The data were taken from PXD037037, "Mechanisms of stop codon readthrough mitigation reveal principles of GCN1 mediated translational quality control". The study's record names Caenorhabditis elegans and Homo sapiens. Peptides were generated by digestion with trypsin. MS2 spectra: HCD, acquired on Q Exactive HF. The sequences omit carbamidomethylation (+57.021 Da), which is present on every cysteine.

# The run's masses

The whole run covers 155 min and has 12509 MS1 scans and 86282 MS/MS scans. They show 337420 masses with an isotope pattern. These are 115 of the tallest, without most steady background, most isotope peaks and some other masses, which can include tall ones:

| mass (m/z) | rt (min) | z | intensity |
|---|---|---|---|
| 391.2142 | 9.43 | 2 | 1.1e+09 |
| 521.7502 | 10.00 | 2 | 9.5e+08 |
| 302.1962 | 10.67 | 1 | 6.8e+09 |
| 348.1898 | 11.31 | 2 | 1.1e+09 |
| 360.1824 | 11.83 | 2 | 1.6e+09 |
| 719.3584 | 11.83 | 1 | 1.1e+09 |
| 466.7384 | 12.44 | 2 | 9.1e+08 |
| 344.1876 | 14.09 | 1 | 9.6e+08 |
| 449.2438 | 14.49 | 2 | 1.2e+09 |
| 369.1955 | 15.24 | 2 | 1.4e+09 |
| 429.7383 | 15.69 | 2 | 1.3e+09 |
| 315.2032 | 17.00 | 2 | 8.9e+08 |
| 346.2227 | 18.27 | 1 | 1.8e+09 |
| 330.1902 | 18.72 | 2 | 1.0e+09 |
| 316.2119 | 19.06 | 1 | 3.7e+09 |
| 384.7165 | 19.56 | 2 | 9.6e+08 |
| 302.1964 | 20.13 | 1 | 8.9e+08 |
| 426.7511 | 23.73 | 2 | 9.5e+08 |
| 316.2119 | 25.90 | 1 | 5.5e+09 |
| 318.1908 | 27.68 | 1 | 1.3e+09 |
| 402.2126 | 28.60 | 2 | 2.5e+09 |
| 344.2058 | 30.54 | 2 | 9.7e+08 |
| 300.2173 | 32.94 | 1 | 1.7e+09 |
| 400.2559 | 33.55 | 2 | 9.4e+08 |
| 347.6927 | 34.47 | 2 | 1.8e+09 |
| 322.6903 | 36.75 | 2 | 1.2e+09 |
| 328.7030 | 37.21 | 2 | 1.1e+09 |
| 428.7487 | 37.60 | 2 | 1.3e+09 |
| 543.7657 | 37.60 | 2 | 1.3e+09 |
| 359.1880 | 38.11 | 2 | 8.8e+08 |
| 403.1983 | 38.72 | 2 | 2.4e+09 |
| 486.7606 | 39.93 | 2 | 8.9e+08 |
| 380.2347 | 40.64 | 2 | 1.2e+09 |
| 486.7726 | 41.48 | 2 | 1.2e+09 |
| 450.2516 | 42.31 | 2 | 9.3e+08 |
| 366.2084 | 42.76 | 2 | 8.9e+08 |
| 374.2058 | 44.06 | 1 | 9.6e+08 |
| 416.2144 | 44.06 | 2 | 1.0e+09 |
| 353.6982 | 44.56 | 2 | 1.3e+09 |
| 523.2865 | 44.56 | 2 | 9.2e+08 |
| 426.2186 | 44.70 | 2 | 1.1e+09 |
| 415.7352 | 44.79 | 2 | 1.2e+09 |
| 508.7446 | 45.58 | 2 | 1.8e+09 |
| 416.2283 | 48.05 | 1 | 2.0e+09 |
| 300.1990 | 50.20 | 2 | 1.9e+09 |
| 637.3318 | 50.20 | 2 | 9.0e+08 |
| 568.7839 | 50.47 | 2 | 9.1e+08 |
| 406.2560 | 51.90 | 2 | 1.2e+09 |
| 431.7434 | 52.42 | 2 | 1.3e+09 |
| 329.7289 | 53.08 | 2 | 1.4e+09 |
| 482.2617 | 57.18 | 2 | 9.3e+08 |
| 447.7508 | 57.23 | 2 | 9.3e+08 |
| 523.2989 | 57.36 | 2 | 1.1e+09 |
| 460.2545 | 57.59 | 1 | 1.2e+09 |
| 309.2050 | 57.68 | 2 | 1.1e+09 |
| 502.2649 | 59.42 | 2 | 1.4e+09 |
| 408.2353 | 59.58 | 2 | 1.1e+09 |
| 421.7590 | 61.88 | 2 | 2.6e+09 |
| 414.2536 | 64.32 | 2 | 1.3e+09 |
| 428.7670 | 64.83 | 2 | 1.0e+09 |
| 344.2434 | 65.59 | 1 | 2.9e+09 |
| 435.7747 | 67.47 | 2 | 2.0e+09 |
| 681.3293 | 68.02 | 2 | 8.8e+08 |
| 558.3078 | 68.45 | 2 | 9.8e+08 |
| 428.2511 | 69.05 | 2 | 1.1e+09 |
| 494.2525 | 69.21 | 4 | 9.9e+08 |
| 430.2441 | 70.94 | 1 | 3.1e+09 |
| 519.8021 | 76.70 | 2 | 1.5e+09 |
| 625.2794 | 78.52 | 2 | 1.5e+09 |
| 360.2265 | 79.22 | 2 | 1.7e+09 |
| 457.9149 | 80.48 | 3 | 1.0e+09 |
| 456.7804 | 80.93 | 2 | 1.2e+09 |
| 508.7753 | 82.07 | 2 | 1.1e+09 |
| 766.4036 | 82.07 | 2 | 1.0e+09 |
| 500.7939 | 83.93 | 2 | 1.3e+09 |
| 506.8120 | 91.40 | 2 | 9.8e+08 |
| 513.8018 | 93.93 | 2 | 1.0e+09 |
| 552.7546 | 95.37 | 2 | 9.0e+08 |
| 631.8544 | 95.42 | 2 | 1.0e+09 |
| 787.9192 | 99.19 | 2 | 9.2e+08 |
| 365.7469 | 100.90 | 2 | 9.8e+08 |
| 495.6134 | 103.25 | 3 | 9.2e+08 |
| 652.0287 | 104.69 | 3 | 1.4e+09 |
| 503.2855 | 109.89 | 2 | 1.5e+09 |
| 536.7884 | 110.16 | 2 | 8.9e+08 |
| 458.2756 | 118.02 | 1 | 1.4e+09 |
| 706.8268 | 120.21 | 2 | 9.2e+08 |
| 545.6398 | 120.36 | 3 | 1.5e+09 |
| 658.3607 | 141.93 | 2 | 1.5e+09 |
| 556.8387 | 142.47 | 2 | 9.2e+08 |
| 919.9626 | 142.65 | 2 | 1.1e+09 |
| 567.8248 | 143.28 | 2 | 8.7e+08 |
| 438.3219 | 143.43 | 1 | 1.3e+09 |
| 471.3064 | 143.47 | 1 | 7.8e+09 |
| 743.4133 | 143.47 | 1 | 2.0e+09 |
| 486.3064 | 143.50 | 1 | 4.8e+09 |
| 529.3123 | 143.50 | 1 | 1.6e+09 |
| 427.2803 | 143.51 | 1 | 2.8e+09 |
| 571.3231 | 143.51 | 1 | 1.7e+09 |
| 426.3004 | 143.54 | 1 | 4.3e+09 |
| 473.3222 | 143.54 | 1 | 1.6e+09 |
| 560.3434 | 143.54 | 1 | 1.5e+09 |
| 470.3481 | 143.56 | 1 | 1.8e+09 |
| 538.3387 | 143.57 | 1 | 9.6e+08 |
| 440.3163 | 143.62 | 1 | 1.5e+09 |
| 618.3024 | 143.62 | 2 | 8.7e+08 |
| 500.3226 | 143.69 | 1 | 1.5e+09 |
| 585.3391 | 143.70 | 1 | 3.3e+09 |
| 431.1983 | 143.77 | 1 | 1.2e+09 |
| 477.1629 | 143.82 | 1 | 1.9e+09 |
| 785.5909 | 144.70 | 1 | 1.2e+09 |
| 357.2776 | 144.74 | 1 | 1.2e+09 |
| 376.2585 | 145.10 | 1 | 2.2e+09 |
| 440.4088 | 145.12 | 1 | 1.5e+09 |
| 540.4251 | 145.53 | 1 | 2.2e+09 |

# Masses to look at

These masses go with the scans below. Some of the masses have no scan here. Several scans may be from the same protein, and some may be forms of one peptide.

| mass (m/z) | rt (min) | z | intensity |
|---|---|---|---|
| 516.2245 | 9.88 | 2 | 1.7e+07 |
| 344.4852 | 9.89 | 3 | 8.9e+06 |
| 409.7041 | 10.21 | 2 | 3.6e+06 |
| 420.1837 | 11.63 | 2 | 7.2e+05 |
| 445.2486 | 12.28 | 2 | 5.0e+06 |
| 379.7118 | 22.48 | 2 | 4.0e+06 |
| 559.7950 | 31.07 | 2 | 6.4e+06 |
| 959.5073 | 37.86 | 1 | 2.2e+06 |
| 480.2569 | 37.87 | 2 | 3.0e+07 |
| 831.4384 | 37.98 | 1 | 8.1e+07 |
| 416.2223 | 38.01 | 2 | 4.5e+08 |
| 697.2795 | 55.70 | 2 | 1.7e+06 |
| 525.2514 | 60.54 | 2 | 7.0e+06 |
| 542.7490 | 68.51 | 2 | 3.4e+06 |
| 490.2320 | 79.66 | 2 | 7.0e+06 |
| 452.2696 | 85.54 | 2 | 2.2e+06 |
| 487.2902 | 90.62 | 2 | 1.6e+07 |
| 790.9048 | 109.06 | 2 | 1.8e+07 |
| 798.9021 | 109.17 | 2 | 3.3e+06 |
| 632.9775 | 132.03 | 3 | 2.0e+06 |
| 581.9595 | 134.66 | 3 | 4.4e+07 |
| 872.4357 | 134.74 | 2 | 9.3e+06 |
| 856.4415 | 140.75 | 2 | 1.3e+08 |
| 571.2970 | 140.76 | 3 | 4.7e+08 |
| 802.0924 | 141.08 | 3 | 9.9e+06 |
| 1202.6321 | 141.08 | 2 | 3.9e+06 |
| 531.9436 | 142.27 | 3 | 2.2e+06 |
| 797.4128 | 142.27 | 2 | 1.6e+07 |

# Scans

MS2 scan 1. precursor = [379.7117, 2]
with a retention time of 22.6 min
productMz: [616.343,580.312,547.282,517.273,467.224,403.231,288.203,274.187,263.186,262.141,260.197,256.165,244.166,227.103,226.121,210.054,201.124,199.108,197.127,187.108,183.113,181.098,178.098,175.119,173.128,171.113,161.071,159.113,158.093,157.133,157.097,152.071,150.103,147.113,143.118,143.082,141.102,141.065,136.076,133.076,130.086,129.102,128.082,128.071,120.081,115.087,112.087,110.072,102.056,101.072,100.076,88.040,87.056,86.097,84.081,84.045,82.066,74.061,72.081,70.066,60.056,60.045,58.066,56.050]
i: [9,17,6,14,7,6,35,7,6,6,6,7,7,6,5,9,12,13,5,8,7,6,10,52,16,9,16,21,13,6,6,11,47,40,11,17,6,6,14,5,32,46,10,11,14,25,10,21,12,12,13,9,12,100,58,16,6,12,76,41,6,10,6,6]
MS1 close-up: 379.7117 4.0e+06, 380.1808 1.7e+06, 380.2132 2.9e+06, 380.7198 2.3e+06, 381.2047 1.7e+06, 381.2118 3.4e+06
Ranked matches: {"AAVNDIR": "strong, 85%", "other": "very weak, 15%"}
From: Paired amphipathic helix protein sin-3 (sin-3, A5JYW9)
Annotated peaks: [(72.081, "imm. V"), (86.097, "imm. L/I"), (87.056, "imm. N"), (88.040, "imm. D"), (112.087, "imm. R-NH3"), (115.087, "a2"), (143.082, "b2"), (158.093, "y1-NH3"), (175.119, "y1"), (288.203, "y2"), (403.231, "y3"), (517.273, "y4"), (616.343, "y5")]

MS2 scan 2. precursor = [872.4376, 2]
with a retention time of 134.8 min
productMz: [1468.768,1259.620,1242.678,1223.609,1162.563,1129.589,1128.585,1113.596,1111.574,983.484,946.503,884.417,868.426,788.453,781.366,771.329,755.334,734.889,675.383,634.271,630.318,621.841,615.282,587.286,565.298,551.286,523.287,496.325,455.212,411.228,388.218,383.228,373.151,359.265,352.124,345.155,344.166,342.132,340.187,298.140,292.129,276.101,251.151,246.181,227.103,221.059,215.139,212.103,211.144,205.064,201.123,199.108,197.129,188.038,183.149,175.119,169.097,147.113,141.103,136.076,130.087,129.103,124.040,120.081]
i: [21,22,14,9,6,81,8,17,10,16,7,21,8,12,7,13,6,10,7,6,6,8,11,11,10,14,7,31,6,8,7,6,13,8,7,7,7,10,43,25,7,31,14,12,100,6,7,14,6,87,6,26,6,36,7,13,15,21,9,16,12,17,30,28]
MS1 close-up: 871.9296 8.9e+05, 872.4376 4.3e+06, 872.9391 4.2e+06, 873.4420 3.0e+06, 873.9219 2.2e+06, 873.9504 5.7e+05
Ranked matches: {"GM[+15.9949]APELPEDLYH[+15.9949]LVK": "very weak, 25%", "GM[+15.9949]APELP[+15.9949]EDLYHLVK": "very weak, 5%", "other": "moderate, 70%"}
From: Small ribosomal subunit protein uS15 (rps-13, P51404), if the peptide is right
Annotated peaks (top candidate): [(129.103, "y1-H2O"), (130.087, "y1-NH3"), (136.076, "imm. Y"), (147.113, "y1"), (205.064, "b2"), (212.103, "b3-CH4SO"), (246.181, "y2"), (276.101, "b3"), (298.140, "int APE"), (340.187, "int PEL"), (342.132, "int PED"), (359.265, "y3"), (373.151, "b4"), (455.212, "int LPED"), (551.286, "b6-CH4SO"), (565.298, "y9 2+"), (587.286, "a6"), (615.282, "b6"), (621.841, "y10 2+"), (675.383, "y5"), (734.889, "y12 2+"), (771.329, "int PEDLYH[+15.9949]"), (1111.574, "y9-H2O"), (1129.589, "y9"), (1242.678, "y10"), (1468.768, "y12")]

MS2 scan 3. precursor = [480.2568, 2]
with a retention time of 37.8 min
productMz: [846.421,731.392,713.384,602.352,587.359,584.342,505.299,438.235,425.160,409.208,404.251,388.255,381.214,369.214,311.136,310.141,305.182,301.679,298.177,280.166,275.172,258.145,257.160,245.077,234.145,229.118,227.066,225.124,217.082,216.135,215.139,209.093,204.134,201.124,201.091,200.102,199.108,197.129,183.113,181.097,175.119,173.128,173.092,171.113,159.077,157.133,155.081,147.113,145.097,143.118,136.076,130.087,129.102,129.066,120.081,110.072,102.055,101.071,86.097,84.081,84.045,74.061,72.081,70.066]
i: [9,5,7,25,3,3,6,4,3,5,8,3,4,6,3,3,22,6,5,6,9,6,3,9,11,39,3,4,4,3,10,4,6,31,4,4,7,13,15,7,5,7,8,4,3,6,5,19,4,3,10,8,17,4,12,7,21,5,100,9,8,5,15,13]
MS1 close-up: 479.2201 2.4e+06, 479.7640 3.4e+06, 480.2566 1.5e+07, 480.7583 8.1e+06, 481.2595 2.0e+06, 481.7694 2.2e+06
Ranked matches: {"LDEPTVASK": "very strong, 99%"}
From: Nucleolin homolog 1 (nucl-1, O45181)
Annotated peaks: [(70.066, "imm. P"), (72.081, "imm. V"), (74.061, "imm. T"), (84.045, "imm. E-H2O"), (84.081, "imm. K-NH3"), (86.097, "imm. L/I"), (102.055, "imm. E"), (129.102, "y1-H2O"), (130.087, "y1-NH3"), (143.118, "int VA-CO"), (147.113, "y1"), (159.077, "int AS"), (171.113, "int VA"), (181.097, "int PT-H2O"), (199.108, "int PT"), (201.124, "a2"), (216.135, "y2-H2O"), (217.082, "int DE-CO"), (227.066, "int DE-H2O"), (229.118, "b2"), (234.145, "y2"), (245.077, "int DE"), (258.145, "int VAS"), (280.166, "int PTV-H2O"), (298.177, "int PTV"), (301.679, "y6 2+"), (305.182, "y3"), (369.214, "int PTVA"), (404.251, "y4"), (505.299, "y5"), (584.342, "y6-H2O"), (602.352, "y6"), (713.384, "y7-H2O"), (731.392, "y7"), (846.421, "y8")]

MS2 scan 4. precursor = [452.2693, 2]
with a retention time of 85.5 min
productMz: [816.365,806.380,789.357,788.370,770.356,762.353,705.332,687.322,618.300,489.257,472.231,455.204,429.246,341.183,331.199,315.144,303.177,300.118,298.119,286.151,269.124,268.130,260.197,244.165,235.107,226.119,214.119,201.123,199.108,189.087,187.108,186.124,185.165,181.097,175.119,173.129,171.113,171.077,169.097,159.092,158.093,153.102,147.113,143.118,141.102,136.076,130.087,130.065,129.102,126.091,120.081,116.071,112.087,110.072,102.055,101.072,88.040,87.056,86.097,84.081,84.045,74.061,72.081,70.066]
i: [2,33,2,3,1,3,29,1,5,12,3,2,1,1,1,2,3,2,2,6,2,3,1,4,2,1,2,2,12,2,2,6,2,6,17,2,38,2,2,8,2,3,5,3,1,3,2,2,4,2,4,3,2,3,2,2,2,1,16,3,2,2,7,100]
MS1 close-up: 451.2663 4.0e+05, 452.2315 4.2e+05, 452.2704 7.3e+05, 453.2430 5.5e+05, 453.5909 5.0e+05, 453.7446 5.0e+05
Ranked matches: no reliable match

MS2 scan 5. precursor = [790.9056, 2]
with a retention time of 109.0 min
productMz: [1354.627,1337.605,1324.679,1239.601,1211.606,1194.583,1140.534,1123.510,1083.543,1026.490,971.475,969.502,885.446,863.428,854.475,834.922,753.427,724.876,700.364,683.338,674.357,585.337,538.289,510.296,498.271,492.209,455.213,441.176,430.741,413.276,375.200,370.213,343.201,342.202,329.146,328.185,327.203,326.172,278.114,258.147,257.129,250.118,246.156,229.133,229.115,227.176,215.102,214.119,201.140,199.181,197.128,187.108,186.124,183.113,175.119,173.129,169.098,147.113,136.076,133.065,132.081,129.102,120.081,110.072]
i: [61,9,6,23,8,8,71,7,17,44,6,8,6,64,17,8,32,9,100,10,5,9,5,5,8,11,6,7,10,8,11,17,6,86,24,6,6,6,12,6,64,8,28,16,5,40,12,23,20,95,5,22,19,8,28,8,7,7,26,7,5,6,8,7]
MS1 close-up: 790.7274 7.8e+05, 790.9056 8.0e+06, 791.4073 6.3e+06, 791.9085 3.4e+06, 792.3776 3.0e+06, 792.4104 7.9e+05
Ranked matches: {"IIDVNYYPVEEAR": "very strong, 99%"}
From: Ribonucleoside-diphosphate reductase large subunit (rnr-1, Q03604)
Annotated peaks: [(136.076, "imm. Y"), (175.119, "y1"), (186.124, "int VN-CO"), (187.108, "int DV-CO"), (197.128, "int PV"), (199.181, "a2"), (214.119, "int VN"), (215.102, "int DV"), (227.176, "b2"), (246.156, "y2"), (250.118, "int NY-CO"), (278.114, "int NY"), (326.172, "int PVE"), (328.185, "int IDV"), (329.146, "int DVN"), (342.202, "b3"), (375.200, "y3"), (441.176, "int NYY"), (455.213, "int PVEE"), (492.209, "int DVNY"), (538.289, "b5-NH3"), (683.338, "y6-NH3"), (700.364, "y6"), (863.428, "y7"), (1026.490, "y8"), (1123.510, "y9-NH3"), (1140.534, "y9"), (1239.601, "y10"), (1337.605, "y11-NH3"), (1354.627, "y11")]

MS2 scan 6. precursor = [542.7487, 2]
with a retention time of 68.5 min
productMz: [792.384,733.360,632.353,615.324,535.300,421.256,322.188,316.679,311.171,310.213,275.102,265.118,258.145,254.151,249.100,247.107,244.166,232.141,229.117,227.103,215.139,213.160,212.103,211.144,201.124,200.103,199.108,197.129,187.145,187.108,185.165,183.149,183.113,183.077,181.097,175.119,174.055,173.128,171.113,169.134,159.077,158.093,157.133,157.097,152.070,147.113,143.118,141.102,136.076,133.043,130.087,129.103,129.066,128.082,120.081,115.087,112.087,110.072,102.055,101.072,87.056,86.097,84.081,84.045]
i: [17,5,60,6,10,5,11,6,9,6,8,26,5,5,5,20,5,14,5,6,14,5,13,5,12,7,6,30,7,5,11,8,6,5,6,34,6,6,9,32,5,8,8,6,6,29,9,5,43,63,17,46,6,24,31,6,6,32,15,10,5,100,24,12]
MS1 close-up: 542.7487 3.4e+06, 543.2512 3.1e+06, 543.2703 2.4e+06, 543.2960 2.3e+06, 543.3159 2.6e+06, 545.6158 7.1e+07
Ranked matches: {"EYCPNVFR": "very strong, 99%"}
From: 1-phosphatidylinositol-5-phosphate 4-kinase (ppk-2, Q9BL73)
Annotated peaks: [(84.045, "imm. E-H2O"), (87.056, "imm. N"), (102.055, "a1"), (112.087, "imm. R-NH3"), (120.081, "imm. F"), (133.043, "imm. C(cam)"), (136.076, "imm. Y"), (158.093, "y1-NH3"), (175.119, "y1"), (265.118, "a2"), (275.102, "b2-H2O"), (311.171, "int PNV"), (316.679, "y5 2+"), (322.188, "y2"), (421.256, "y3"), (535.300, "y4"), (615.324, "y5-NH3"), (632.353, "y5"), (792.384, "y6")]

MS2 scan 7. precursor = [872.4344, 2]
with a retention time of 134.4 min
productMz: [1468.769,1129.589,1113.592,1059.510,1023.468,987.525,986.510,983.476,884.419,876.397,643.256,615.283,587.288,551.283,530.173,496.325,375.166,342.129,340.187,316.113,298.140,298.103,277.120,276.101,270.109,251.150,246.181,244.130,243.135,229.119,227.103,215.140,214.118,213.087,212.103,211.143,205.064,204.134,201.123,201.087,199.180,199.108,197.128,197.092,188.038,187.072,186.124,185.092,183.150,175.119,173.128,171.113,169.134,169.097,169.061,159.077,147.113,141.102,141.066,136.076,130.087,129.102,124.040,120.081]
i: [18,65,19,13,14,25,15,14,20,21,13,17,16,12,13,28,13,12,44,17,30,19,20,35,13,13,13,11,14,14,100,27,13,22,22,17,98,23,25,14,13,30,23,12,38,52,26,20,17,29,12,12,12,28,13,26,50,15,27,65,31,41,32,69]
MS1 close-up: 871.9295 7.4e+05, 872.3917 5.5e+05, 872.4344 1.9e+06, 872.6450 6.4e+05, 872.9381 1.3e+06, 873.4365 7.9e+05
Ranked matches: {"GM[+15.9949]APELP[+15.9949]EDLYHLVK": "very weak, 35%", "other": "moderate, 65%"}
From: Small ribosomal subunit protein uS15 (rps-13, P51404), if the peptide is right
Annotated peaks: [(129.102, "y1-H2O"), (130.087, "y1-NH3"), (136.076, "imm. Y"), (141.066, "b2-CH4SO"), (147.113, "y1"), (205.064, "b2"), (212.103, "b3-CH4SO"), (246.181, "y2"), (276.101, "b3"), (298.140, "int APE"), (340.187, "int PEL"), (496.325, "y4"), (551.283, "b6-CH4SO"), (587.288, "a6"), (615.283, "b6"), (1129.589, "y9"), (1468.769, "y12")]

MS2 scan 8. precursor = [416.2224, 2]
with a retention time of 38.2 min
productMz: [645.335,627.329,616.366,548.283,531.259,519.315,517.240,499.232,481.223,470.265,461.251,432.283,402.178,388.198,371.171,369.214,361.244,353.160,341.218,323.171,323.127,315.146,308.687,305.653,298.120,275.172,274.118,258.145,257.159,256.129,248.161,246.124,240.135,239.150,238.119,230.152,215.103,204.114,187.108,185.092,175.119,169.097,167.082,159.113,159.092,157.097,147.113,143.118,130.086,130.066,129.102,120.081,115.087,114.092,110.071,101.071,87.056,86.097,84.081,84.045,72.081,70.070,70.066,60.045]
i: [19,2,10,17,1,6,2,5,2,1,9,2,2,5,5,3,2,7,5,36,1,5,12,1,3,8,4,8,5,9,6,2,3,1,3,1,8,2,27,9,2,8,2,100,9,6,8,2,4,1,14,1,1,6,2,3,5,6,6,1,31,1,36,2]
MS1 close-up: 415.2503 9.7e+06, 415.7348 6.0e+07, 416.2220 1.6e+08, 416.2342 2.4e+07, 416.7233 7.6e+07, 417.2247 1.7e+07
Ranked matches: {"SVPSWQK": "very strong, 98%"}
From: Small ribosomal subunit protein uS15 (rps-13, P51404)
Annotated peaks: [(60.045, "a1"), (70.066, "imm. P"), (72.081, "imm. V"), (84.045, "imm. Q-NH3"), (84.081, "imm. K-NH3"), (101.071, "imm. Q"), (129.102, "y1-H2O"), (130.086, "y1-NH3"), (147.113, "y1"), (157.097, "int PS-CO"), (159.092, "imm. W"), (159.113, "a2"), (167.082, "int PS-H2O"), (169.097, "b2-H2O"), (185.092, "int PS"), (187.108, "b2"), (246.124, "int SW-CO"), (257.159, "y2-H2O"), (258.145, "y2-NH3"), (274.118, "int SW"), (275.172, "y2"), (315.146, "int WQ"), (323.171, "y5 2+"), (353.160, "int PSW-H2O"), (371.171, "int PSW"), (402.178, "int SWQ"), (461.251, "y3"), (499.232, "int PSWQ"), (531.259, "y4-NH3"), (548.283, "y4"), (627.329, "y5-H2O"), (645.335, "y5")]
Probable second peptide in the scan: VDPSAITK, charge 2, m/z 415.73; its peaks: b2 215.103, y2 248.161, y3 361.244, y4 432.283, y5 519.315, y6 616.366

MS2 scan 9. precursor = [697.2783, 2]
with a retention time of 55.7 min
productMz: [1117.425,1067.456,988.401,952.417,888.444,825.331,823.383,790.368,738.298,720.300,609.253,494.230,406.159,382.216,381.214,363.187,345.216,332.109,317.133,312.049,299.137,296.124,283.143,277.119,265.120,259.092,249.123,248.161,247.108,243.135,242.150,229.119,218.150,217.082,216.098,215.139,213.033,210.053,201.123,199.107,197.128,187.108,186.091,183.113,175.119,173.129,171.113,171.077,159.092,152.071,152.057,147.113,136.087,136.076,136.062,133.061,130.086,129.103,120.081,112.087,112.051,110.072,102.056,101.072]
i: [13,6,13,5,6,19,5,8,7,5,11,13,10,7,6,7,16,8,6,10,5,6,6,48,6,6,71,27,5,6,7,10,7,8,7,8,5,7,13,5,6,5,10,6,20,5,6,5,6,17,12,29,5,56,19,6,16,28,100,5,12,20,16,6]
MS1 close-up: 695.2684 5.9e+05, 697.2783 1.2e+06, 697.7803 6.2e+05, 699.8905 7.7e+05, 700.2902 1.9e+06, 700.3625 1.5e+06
Ranked matches: {"FEEYSEDMDTK": "very strong, 99%"}
From: E3 ubiquitin-protein ligase listerin (Y54E10A.11, Q65XX2)
Annotated peaks: [(102.056, "imm. E"), (120.081, "imm. F"), (129.103, "y1-H2O"), (130.086, "y1-NH3"), (136.076, "imm. Y"), (147.113, "y1"), (217.082, "int SE"), (248.161, "y2"), (249.123, "a2"), (259.092, "int EE"), (277.119, "b2"), (296.124, "y5-H2O 2+"), (332.109, "int SED"), (363.187, "y3"), (406.159, "b3"), (494.230, "y4"), (609.253, "y5"), (738.298, "y6"), (825.331, "y7"), (988.401, "y8"), (1117.425, "y9")]

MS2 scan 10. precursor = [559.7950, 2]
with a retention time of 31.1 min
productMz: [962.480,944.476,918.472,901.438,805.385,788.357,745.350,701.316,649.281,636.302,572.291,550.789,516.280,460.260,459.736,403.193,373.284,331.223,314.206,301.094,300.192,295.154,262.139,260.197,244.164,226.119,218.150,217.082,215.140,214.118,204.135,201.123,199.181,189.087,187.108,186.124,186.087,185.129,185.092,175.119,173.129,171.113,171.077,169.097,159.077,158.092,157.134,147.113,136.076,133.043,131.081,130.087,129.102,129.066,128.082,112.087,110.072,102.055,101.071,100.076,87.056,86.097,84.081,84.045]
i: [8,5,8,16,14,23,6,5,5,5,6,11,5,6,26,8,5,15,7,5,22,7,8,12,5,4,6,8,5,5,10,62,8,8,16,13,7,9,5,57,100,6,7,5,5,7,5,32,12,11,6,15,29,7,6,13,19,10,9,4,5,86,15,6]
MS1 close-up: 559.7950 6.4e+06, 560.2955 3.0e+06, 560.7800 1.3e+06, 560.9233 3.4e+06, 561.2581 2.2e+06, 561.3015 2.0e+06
Ranked matches: {"SIISEEERR": "very strong, 99%"}
From: Nucleolin homolog 1 (nucl-1, O45181)
Annotated peaks: [(84.045, "imm. E-H2O"), (86.097, "imm. L/I"), (102.055, "imm. E"), (112.087, "imm. R-NH3"), (158.092, "y1-NH3"), (173.129, "a2"), (175.119, "y1"), (189.087, "int SE-CO"), (201.123, "b2"), (217.082, "int SE"), (295.154, "y4 2+"), (314.206, "b3"), (331.223, "y2"), (403.193, "y6 2+"), (459.736, "y7 2+"), (460.260, "y3"), (516.280, "y8 2+"), (550.789, "parent-H2O 2+"), (701.316, "y5-NH3"), (788.357, "b7"), (805.385, "y6"), (901.438, "y7-NH3"), (918.472, "y7"), (944.476, "b8")]

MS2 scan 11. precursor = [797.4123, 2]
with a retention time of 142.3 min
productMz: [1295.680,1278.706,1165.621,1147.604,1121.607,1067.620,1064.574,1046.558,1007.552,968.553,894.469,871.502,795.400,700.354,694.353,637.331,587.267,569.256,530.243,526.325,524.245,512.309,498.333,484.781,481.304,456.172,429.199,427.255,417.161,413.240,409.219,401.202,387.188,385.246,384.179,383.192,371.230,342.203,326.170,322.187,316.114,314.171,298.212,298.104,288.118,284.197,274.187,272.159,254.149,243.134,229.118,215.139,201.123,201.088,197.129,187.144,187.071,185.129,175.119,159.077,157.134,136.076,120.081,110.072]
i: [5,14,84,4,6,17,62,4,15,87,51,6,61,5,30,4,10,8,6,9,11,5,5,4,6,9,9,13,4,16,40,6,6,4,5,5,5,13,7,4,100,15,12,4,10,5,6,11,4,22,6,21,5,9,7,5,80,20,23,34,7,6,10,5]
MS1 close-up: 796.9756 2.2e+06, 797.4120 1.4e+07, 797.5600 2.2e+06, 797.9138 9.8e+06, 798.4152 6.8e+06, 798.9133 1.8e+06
Ranked matches: {"DAEITGLVTGLDSFR": "very strong, 99%"}
From: Nucleolin homolog 1 (nucl-1, O45181)
Annotated peaks: [(120.081, "imm. F"), (159.077, "a2"), (175.119, "y1"), (187.071, "b2"), (187.144, "int IT-CO"), (197.129, "int IT-H2O"), (201.088, "int AE"), (201.123, "int VT"), (215.139, "int IT"), (229.118, "int LD"), (243.134, "int EI"), (254.149, "int ITG-H2O"), (272.159, "int ITG"), (288.118, "a3"), (298.104, "b3-H2O"), (314.171, "int AEI"), (316.114, "b3"), (322.187, "y2"), (371.230, "int TGLV"), (385.246, "int ITGL"), (387.188, "int TGLD"), (401.202, "a4"), (409.219, "y3"), (429.199, "b4"), (524.245, "y4"), (530.243, "b5"), (569.256, "b6-H2O"), (587.267, "b6"), (637.331, "y5"), (694.353, "y6"), (700.354, "b7"), (795.400, "y7"), (894.469, "y8"), (1007.552, "y9"), (1046.558, "y10-H2O"), (1064.574, "y10"), (1147.604, "y11-H2O"), (1165.621, "y11"), (1278.706, "y12")]
Probable second peptide in the scan: LALEVVPGAIINEVR, charge 2, m/z 796.98; its peaks: b2 185.129, y2 274.187, b3 298.212, b4 427.255, b5 526.325, y8 871.502, y9 968.553, y10 1067.620

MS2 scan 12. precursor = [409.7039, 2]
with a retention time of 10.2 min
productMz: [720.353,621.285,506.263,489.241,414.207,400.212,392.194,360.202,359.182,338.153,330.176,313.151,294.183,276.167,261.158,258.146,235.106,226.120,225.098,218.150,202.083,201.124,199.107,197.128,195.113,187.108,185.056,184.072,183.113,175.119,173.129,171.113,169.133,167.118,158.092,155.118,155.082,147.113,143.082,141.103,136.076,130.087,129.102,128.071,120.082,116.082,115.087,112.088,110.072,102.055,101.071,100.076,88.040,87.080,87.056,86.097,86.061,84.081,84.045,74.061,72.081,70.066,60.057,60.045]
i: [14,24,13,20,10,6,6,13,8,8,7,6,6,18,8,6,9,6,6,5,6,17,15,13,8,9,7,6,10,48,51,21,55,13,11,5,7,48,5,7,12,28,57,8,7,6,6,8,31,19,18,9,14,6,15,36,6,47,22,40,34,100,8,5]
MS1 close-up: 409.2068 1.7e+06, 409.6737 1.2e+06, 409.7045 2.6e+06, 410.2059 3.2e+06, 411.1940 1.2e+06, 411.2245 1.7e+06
Ranked matches: {"TPNTETR": "moderate, 80%", "other": "very weak, 20%"}
From: Cytoskeleton-associated protein 2 (CKAP2, Q8WWK9, Homo sapiens), if the peptide is right
Annotated peaks: [(70.066, "imm. P"), (74.061, "a1"), (84.045, "imm. E-H2O"), (87.056, "imm. N"), (102.055, "imm. E"), (112.088, "imm. R-NH3"), (158.092, "y1-NH3"), (171.113, "a2"), (175.119, "y1"), (199.107, "b2"), (276.167, "y2"), (313.151, "b3"), (359.182, "y6 2+"), (506.263, "y4")]

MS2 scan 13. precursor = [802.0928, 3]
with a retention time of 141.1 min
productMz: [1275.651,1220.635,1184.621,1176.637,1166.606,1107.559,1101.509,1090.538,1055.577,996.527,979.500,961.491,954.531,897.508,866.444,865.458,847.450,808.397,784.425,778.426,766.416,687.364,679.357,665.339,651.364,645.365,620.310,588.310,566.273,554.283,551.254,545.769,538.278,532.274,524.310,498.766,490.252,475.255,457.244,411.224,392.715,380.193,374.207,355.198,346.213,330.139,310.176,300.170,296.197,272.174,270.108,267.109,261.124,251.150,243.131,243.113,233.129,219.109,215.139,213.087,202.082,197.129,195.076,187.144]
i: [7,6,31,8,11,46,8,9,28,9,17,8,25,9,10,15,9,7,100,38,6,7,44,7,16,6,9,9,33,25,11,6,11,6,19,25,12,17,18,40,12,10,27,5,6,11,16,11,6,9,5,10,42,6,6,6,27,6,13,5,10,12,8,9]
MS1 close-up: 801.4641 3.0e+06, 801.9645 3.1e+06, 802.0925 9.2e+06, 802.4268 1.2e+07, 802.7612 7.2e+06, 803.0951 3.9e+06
Ranked matches: {"LWEHIVSNQIETGLPYITYK": "very strong, 99%"}
From: Ribonucleoside-diphosphate reductase large subunit (rnr-1, Q03604)
Annotated peaks: [(187.144, "int IT-CO"), (197.129, "int IT-H2O"), (202.082, "int SN"), (215.139, "int IT"), (233.129, "int PY-CO"), (251.150, "int HI"), (261.124, "int PY"), (267.109, "int EH"), (272.174, "a2"), (300.170, "b2"), (310.176, "y2"), (330.139, "int SNQ"), (374.207, "int LPY"), (380.193, "int EHI"), (392.715, "y6 2+"), (411.224, "y3"), (475.255, "int PYIT"), (490.252, "b8 2+"), (524.310, "y4"), (538.278, "a4"), (545.769, "b9-NH3 2+"), (554.283, "b9 2+"), (566.273, "b4"), (651.364, "a5"), (679.357, "b5"), (766.416, "y6-H2O"), (778.426, "b6"), (784.425, "y6"), (847.450, "b7-H2O"), (865.458, "b7"), (897.508, "y7"), (954.531, "y8"), (961.491, "b8-H2O"), (979.500, "b8"), (1055.577, "y9"), (1090.538, "b9-NH3"), (1107.559, "b9"), (1166.606, "y10-H2O"), (1184.621, "y10"), (1220.635, "b10")]

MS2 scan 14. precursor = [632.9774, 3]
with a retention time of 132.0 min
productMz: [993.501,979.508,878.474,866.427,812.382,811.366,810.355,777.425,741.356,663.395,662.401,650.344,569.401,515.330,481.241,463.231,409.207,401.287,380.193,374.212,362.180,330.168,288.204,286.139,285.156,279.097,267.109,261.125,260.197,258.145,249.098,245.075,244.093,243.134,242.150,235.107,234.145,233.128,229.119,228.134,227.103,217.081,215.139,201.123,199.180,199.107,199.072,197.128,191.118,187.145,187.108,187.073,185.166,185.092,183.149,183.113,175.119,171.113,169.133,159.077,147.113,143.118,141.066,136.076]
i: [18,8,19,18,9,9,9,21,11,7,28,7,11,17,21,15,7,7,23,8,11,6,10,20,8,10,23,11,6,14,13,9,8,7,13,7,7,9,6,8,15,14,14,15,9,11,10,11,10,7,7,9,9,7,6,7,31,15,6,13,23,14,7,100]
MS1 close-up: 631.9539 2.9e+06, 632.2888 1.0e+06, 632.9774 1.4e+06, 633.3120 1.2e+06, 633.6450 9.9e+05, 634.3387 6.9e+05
Ranked matches: {"EHLTPYYDTDFNLLR": "very strong, 99%"}
From: CRAL-TRIO domain-containing protein (CELE_F20G2.3, Q93546)
Annotated peaks: [(136.076, "imm. Y"), (171.113, "int TP-CO"), (175.119, "y1"), (187.145, "int LT-CO"), (197.128, "int LT-H2O"), (199.072, "int DT-H2O"), (199.107, "int TP"), (215.139, "int LT"), (217.081, "int DT"), (228.134, "int NL"), (233.128, "int PY-CO"), (249.098, "b2-H2O"), (261.125, "int PY"), (267.109, "b2"), (279.097, "int YD"), (288.204, "y2"), (362.180, "b3-H2O"), (380.193, "b3"), (401.287, "y3"), (463.231, "b4-H2O"), (481.241, "b4"), (515.330, "y4"), (662.401, "y5"), (741.356, "b6"), (777.425, "y6"), (878.474, "y7"), (993.501, "y8")]

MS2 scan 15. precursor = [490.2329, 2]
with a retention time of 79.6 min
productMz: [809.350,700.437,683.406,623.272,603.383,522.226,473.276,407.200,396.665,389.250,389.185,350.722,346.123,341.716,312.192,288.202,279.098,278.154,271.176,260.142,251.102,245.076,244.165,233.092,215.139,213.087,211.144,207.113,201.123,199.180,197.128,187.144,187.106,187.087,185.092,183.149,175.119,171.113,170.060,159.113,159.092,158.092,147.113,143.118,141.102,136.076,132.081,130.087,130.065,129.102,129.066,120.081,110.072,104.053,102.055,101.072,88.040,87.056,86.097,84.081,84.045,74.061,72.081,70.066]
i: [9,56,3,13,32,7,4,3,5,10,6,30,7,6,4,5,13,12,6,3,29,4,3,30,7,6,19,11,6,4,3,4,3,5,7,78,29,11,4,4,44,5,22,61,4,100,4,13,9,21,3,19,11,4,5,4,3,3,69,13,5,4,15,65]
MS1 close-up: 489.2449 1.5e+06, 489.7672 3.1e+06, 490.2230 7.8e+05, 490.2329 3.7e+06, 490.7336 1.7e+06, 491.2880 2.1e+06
Ranked matches: {"GLWTDEMK": "very strong, 99%"}
From: Ribonucleoside-diphosphate reductase large subunit (rnr-1, Q03604)
Annotated peaks: [(74.061, "imm. T"), (84.045, "imm. E-H2O"), (84.081, "imm. K-NH3"), (86.097, "imm. L/I"), (88.040, "imm. D"), (102.055, "imm. E"), (104.053, "imm. M"), (129.102, "y1-H2O"), (130.087, "y1-NH3"), (143.118, "a2"), (147.113, "y1"), (159.092, "imm. W"), (171.113, "b2"), (260.142, "y2-H2O"), (278.154, "y2"), (346.123, "int TDE"), (389.185, "y3-H2O"), (396.665, "y6-NH3 2+"), (407.200, "y3"), (522.226, "y4"), (623.272, "y5"), (809.350, "y6")]

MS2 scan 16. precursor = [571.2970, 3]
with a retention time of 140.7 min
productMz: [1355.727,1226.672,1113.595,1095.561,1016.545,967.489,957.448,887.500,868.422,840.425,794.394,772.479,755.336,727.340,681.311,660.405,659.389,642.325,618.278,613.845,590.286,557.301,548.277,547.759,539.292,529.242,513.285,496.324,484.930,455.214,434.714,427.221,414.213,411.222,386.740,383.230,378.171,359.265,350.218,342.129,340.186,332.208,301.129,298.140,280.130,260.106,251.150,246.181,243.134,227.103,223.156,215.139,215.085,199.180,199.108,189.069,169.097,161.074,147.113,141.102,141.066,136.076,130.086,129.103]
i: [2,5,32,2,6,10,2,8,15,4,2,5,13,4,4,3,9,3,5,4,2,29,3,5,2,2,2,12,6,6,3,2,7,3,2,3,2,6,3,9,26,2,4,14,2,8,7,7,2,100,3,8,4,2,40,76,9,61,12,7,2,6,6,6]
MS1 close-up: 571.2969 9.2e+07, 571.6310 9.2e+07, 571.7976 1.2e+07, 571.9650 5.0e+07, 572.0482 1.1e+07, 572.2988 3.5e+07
Ranked matches: {"GMAPELPEDLYHLVK": "very strong, 99%"}
From: Small ribosomal subunit protein uS15 (rps-13, P51404)
Annotated peaks: [(129.103, "y1-H2O"), (130.086, "y1-NH3"), (136.076, "imm. Y"), (141.102, "int AP-CO"), (147.113, "y1"), (161.074, "a2"), (169.097, "int AP"), (189.069, "b2"), (199.108, "int PE-CO"), (215.139, "int EL-CO"), (223.156, "int HL-CO"), (227.103, "int PE"), (243.134, "int EL"), (246.181, "y2"), (251.150, "int HL"), (260.106, "b3"), (280.130, "int APE-H2O"), (298.140, "int APE"), (301.129, "int YH"), (340.186, "int PEL"), (342.129, "int PED"), (350.218, "int HLV"), (359.265, "y3"), (386.740, "y6 2+"), (411.222, "int APEL"), (414.213, "int LYH"), (455.214, "int LPED"), (484.930, "y12 3+"), (496.324, "y4"), (513.285, "int YHLV"), (529.242, "int DLYH"), (557.301, "y9 2+"), (613.845, "y10 2+"), (618.278, "int PEDLY"), (659.389, "y5"), (681.311, "int PELPED"), (755.336, "int PEDLYH"), (772.479, "y6"), (887.500, "y7"), (1016.545, "y8"), (1113.595, "y9"), (1226.672, "y10"), (1355.727, "y11")]

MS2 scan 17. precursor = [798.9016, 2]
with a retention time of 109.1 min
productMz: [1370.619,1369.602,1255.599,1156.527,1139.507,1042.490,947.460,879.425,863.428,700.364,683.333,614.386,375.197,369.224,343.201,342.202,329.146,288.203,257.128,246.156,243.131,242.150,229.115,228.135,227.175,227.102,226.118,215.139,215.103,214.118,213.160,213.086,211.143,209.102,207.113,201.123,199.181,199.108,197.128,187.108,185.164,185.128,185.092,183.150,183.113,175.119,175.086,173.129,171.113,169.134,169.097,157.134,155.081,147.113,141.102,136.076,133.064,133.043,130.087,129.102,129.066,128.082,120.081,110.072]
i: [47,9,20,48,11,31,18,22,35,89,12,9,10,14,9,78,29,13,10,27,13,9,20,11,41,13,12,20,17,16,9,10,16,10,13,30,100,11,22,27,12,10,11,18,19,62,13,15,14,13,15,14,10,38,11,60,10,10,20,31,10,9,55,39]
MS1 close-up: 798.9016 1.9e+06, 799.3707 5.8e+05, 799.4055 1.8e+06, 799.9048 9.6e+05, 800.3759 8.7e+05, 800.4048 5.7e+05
Ranked matches: unknown

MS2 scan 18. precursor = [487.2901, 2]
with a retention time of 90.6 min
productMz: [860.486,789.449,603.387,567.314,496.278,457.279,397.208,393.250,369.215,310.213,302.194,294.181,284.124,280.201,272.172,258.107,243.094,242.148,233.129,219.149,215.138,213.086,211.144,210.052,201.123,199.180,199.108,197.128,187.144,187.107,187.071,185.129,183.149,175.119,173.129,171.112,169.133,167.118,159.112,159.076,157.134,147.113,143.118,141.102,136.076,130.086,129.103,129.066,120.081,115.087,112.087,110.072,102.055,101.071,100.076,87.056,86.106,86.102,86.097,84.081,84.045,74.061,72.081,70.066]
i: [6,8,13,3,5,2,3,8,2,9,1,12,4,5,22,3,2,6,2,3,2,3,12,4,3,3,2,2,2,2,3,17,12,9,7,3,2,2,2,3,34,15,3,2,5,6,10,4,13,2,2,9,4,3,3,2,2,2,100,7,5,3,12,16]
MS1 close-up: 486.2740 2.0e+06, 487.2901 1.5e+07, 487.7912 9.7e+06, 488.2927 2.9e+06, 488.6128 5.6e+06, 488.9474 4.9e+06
Ranked matches: {"LAGEPIVFK": "very strong, 99%"}
From: Phospholipid scramblase (SCRM-4, A5HBK5)
Annotated peaks: [(70.066, "imm. P"), (72.081, "imm. V"), (84.045, "imm. E-H2O"), (84.081, "imm. K-NH3"), (86.097, "imm. L/I"), (101.071, "int AG-CO"), (102.055, "imm. E"), (120.081, "imm. F"), (129.066, "int AG"), (129.103, "y1-H2O"), (130.086, "y1-NH3"), (147.113, "y1"), (157.134, "a2"), (159.076, "int GE-CO"), (167.118, "b2-H2O"), (183.149, "int PI-CO"), (185.129, "b2"), (187.071, "int GE"), (211.144, "int PI"), (242.148, "b3"), (258.107, "int AGE"), (284.124, "int GEP"), (294.181, "y2"), (302.194, "y5 2+"), (310.213, "int PIV"), (393.250, "y3"), (397.208, "int GEPI"), (457.279, "int PIVF"), (603.387, "y5"), (789.449, "y7"), (860.486, "y8")]

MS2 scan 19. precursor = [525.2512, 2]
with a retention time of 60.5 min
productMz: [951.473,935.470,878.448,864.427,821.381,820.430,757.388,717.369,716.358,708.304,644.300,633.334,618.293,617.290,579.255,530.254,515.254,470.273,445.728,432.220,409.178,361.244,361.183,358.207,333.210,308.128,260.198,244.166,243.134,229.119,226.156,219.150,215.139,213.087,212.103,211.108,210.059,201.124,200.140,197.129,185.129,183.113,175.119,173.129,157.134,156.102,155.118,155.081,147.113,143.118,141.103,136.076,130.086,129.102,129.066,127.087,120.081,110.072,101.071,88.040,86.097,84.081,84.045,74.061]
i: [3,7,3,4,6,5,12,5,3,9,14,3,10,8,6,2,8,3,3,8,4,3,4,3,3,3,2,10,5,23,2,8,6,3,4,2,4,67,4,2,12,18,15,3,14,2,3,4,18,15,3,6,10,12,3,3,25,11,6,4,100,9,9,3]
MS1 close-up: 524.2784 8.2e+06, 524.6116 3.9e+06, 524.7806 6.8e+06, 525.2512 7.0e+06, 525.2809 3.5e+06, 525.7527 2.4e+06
Ranked matches: {"DIIEM[+15.9949]AADR": "very strong, 99%"}
From: Ribonucleoside-diphosphate reductase large subunit (rnr-1, Q03604)
Annotated peaks: [(84.045, "imm. E-H2O"), (86.097, "imm. L/I"), (88.040, "a1"), (175.119, "y1"), (201.124, "a2"), (211.108, "b2-H2O"), (215.139, "int IE-CO"), (229.119, "b2"), (243.134, "int IE"), (361.183, "y3"), (432.220, "y4"), (515.254, "y5-CH4SO"), (579.255, "y5"), (644.300, "y6-CH4SO"), (708.304, "y6"), (757.388, "y7-CH4SO"), (821.381, "y7")]
Probable second peptide in the scan: IAFVSGDNPK, charge 2, m/z 524.28; its peaks: y1 147.113, b2 185.129, y2 244.166, y3 358.207, y5 530.254, y6 617.290, y7 716.358

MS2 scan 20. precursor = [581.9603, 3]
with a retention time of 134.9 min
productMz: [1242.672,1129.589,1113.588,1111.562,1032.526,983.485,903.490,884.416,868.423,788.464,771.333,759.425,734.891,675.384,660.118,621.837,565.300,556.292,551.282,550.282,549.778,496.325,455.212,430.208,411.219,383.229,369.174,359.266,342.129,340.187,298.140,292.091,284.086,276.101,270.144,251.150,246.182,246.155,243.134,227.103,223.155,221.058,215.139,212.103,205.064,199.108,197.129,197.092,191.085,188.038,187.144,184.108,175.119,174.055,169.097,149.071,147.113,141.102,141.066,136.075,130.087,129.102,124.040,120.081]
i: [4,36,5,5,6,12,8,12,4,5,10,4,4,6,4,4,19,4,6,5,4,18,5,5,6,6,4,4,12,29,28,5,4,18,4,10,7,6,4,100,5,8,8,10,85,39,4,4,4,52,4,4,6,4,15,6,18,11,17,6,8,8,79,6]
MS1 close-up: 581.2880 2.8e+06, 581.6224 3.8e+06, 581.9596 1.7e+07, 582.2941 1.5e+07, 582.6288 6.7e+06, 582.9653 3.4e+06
Ranked matches: not identified

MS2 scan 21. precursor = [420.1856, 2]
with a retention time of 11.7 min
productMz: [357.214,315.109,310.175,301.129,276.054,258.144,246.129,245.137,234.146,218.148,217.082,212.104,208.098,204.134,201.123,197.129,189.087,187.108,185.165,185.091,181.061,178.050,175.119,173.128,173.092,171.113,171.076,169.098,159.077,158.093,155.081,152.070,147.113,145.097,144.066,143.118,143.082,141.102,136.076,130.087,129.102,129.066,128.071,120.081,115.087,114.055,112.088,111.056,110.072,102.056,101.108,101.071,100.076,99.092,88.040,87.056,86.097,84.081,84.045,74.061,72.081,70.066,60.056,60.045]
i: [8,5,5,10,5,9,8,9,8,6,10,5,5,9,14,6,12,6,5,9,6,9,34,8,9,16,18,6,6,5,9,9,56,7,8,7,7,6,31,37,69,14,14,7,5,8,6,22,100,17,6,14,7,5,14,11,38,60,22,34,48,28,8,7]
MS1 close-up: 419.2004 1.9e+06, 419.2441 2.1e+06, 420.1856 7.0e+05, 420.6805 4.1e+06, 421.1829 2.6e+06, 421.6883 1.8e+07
Ranked matches: unassigned

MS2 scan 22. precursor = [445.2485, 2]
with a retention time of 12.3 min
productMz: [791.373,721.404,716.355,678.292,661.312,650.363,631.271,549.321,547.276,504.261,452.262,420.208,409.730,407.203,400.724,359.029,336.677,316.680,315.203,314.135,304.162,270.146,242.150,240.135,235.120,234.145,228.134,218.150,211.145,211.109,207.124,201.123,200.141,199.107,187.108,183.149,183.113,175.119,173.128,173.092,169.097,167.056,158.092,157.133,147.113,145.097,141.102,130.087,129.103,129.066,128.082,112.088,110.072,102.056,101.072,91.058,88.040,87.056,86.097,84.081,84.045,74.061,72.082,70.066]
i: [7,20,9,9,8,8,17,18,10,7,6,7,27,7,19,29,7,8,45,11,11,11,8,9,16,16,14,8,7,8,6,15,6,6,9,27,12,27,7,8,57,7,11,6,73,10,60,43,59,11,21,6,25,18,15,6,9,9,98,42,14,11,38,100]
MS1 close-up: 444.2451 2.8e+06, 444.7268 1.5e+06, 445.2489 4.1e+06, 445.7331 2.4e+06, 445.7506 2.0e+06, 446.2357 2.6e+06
Ranked matches: {"APATPHPAK": "very strong, 99%"}
From: Nucleolin homolog 1 (nucl-1, O45181)
Annotated peaks: [(70.066, "imm. P"), (74.061, "imm. T"), (84.081, "imm. K-NH3"), (110.072, "imm. H"), (129.103, "y1-H2O"), (130.087, "y1-NH3"), (141.102, "a2"), (145.097, "int AT-CO"), (147.113, "y1"), (169.097, "b2"), (173.092, "int AT"), (199.107, "int TP"), (200.141, "y2-H2O"), (201.123, "y2-NH3"), (207.124, "int PH-CO"), (218.150, "y2"), (235.120, "int PH"), (240.135, "b3"), (270.146, "int PAT"), (315.203, "y3"), (316.680, "y6-H2O 2+"), (336.677, "b7 2+"), (400.724, "y8-H2O 2+"), (407.203, "int ATPH"), (409.730, "y8 2+"), (452.262, "y4"), (504.261, "int PATPH"), (650.363, "y6"), (721.404, "y7")]

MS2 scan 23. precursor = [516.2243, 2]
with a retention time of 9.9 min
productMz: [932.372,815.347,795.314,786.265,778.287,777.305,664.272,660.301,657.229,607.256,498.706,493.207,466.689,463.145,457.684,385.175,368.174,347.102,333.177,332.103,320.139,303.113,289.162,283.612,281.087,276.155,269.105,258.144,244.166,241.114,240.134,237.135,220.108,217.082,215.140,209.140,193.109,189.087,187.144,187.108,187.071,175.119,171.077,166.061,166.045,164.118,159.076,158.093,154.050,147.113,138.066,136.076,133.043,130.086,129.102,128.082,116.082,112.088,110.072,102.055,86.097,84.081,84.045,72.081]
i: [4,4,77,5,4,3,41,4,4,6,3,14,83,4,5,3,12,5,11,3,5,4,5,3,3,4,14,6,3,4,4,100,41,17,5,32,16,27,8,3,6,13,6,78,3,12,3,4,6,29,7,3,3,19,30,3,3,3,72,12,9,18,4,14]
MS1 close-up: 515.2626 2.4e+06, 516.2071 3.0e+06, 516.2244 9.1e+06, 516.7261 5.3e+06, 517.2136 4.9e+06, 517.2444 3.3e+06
Ranked matches: {"VHMGNCGEK": "very strong, 99%"}
From: Acetyl-CoA acetyltransferase homolog, mitochondrial (kat-1, Q22100)
Annotated peaks: [(72.081, "imm. V"), (84.045, "imm. E-H2O"), (84.081, "imm. K-NH3"), (102.055, "imm. E"), (110.072, "imm. H"), (129.102, "y1-H2O"), (130.086, "y1-NH3"), (133.043, "imm. C(cam)"), (147.113, "y1"), (159.076, "int GE-CO"), (187.071, "int GE"), (209.140, "a2"), (237.135, "b2"), (241.114, "int HM-CO"), (258.144, "y2-H2O"), (269.105, "int HM"), (276.155, "y2"), (303.113, "int MGN"), (332.103, "int GNC"), (333.177, "y3"), (347.102, "int CGE"), (368.174, "b3"), (457.684, "y8-H2O 2+"), (463.145, "int MGNC"), (466.689, "y8 2+"), (493.207, "y4"), (607.256, "y5"), (664.272, "y6"), (777.305, "y7-H2O"), (778.287, "y7-NH3"), (795.314, "y7"), (932.372, "y8")]

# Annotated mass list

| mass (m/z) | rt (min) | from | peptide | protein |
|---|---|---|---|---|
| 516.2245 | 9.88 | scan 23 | VHMGNCGEK | kat-1 |
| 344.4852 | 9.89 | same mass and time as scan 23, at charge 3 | VHMGNCGEK | kat-1 |
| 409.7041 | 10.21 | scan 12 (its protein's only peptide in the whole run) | TPNTETR (uncertain) | CKAP2, if the peptide is right (rests on one peptide) |
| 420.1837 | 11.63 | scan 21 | unlabelled | - |
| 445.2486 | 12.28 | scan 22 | APATPHPAK | nucl-1 |
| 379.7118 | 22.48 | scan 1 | AAVNDIR | sin-3 |
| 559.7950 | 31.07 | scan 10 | SIISEEERR | nucl-1 |
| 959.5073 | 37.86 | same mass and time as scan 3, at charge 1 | LDEPTVASK | nucl-1 |
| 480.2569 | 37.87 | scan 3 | LDEPTVASK | nucl-1 |
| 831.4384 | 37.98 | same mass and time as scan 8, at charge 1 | SVPSWQK | rps-13 |
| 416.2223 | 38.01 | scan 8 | SVPSWQK | rps-13 |
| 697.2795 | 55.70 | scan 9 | FEEYSEDMDTK | Y54E10A.11 |
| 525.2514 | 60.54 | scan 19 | DIIEM[+15.9949]AADR | rnr-1 |
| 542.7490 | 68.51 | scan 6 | EYCPNVFR | ppk-2 |
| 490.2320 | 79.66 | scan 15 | GLWTDEMK | rnr-1 |
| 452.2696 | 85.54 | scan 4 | unlabelled | - |
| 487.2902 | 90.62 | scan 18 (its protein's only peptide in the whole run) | LAGEPIVFK | SCRM-4 (rests on one peptide) |
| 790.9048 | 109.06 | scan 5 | IIDVNYYPVEEAR | rnr-1 |
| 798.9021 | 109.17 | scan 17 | unlabelled | - |
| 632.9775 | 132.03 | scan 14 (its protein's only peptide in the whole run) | EHLTPYYDTDFNLLR | CRAL-TRIO domain-containing protein (Q93546) (rests on one peptide) |
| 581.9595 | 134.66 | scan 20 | unlabelled | - |
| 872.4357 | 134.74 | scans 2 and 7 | GM[+15.9949]APELP[+15.9949]EDLYHLVK (only a guess) | rps-13, if the peptide is right |
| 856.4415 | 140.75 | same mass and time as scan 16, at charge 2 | GMAPELPEDLYHLVK | rps-13 |
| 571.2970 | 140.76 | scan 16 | GMAPELPEDLYHLVK | rps-13 |
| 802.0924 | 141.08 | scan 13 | LWEHIVSNQIETGLPYITYK | rnr-1 |
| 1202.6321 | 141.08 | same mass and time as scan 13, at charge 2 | LWEHIVSNQIETGLPYITYK | rnr-1 |
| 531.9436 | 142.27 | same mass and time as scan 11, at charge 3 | DAEITGLVTGLDSFR | nucl-1 |
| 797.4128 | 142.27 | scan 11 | DAEITGLVTGLDSFR | nucl-1 |

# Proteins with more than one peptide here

- Scans 3, 10, 11 and 22: 4 peptides of Nucleolin homolog 1 (nucl-1, O45181). These scans cover residues 355-363, 522-530, 538-546 and 566-580 of its 798 residues.
- Scans 5, 13, 15 and 19: 4 peptides of Ribonucleoside-diphosphate reductase large subunit (rnr-1, Q03604). These scans cover residues 395-414, 486-498, 655-662 and 696-704 of its 788 residues.
- Scans 8 and 16: 2 peptides of Small ribosomal subunit protein uS15 (rps-13, P51404). These scans cover residues 21-27 and 79-93 of its 151 residues. Scans 2 and 7 may belong here too.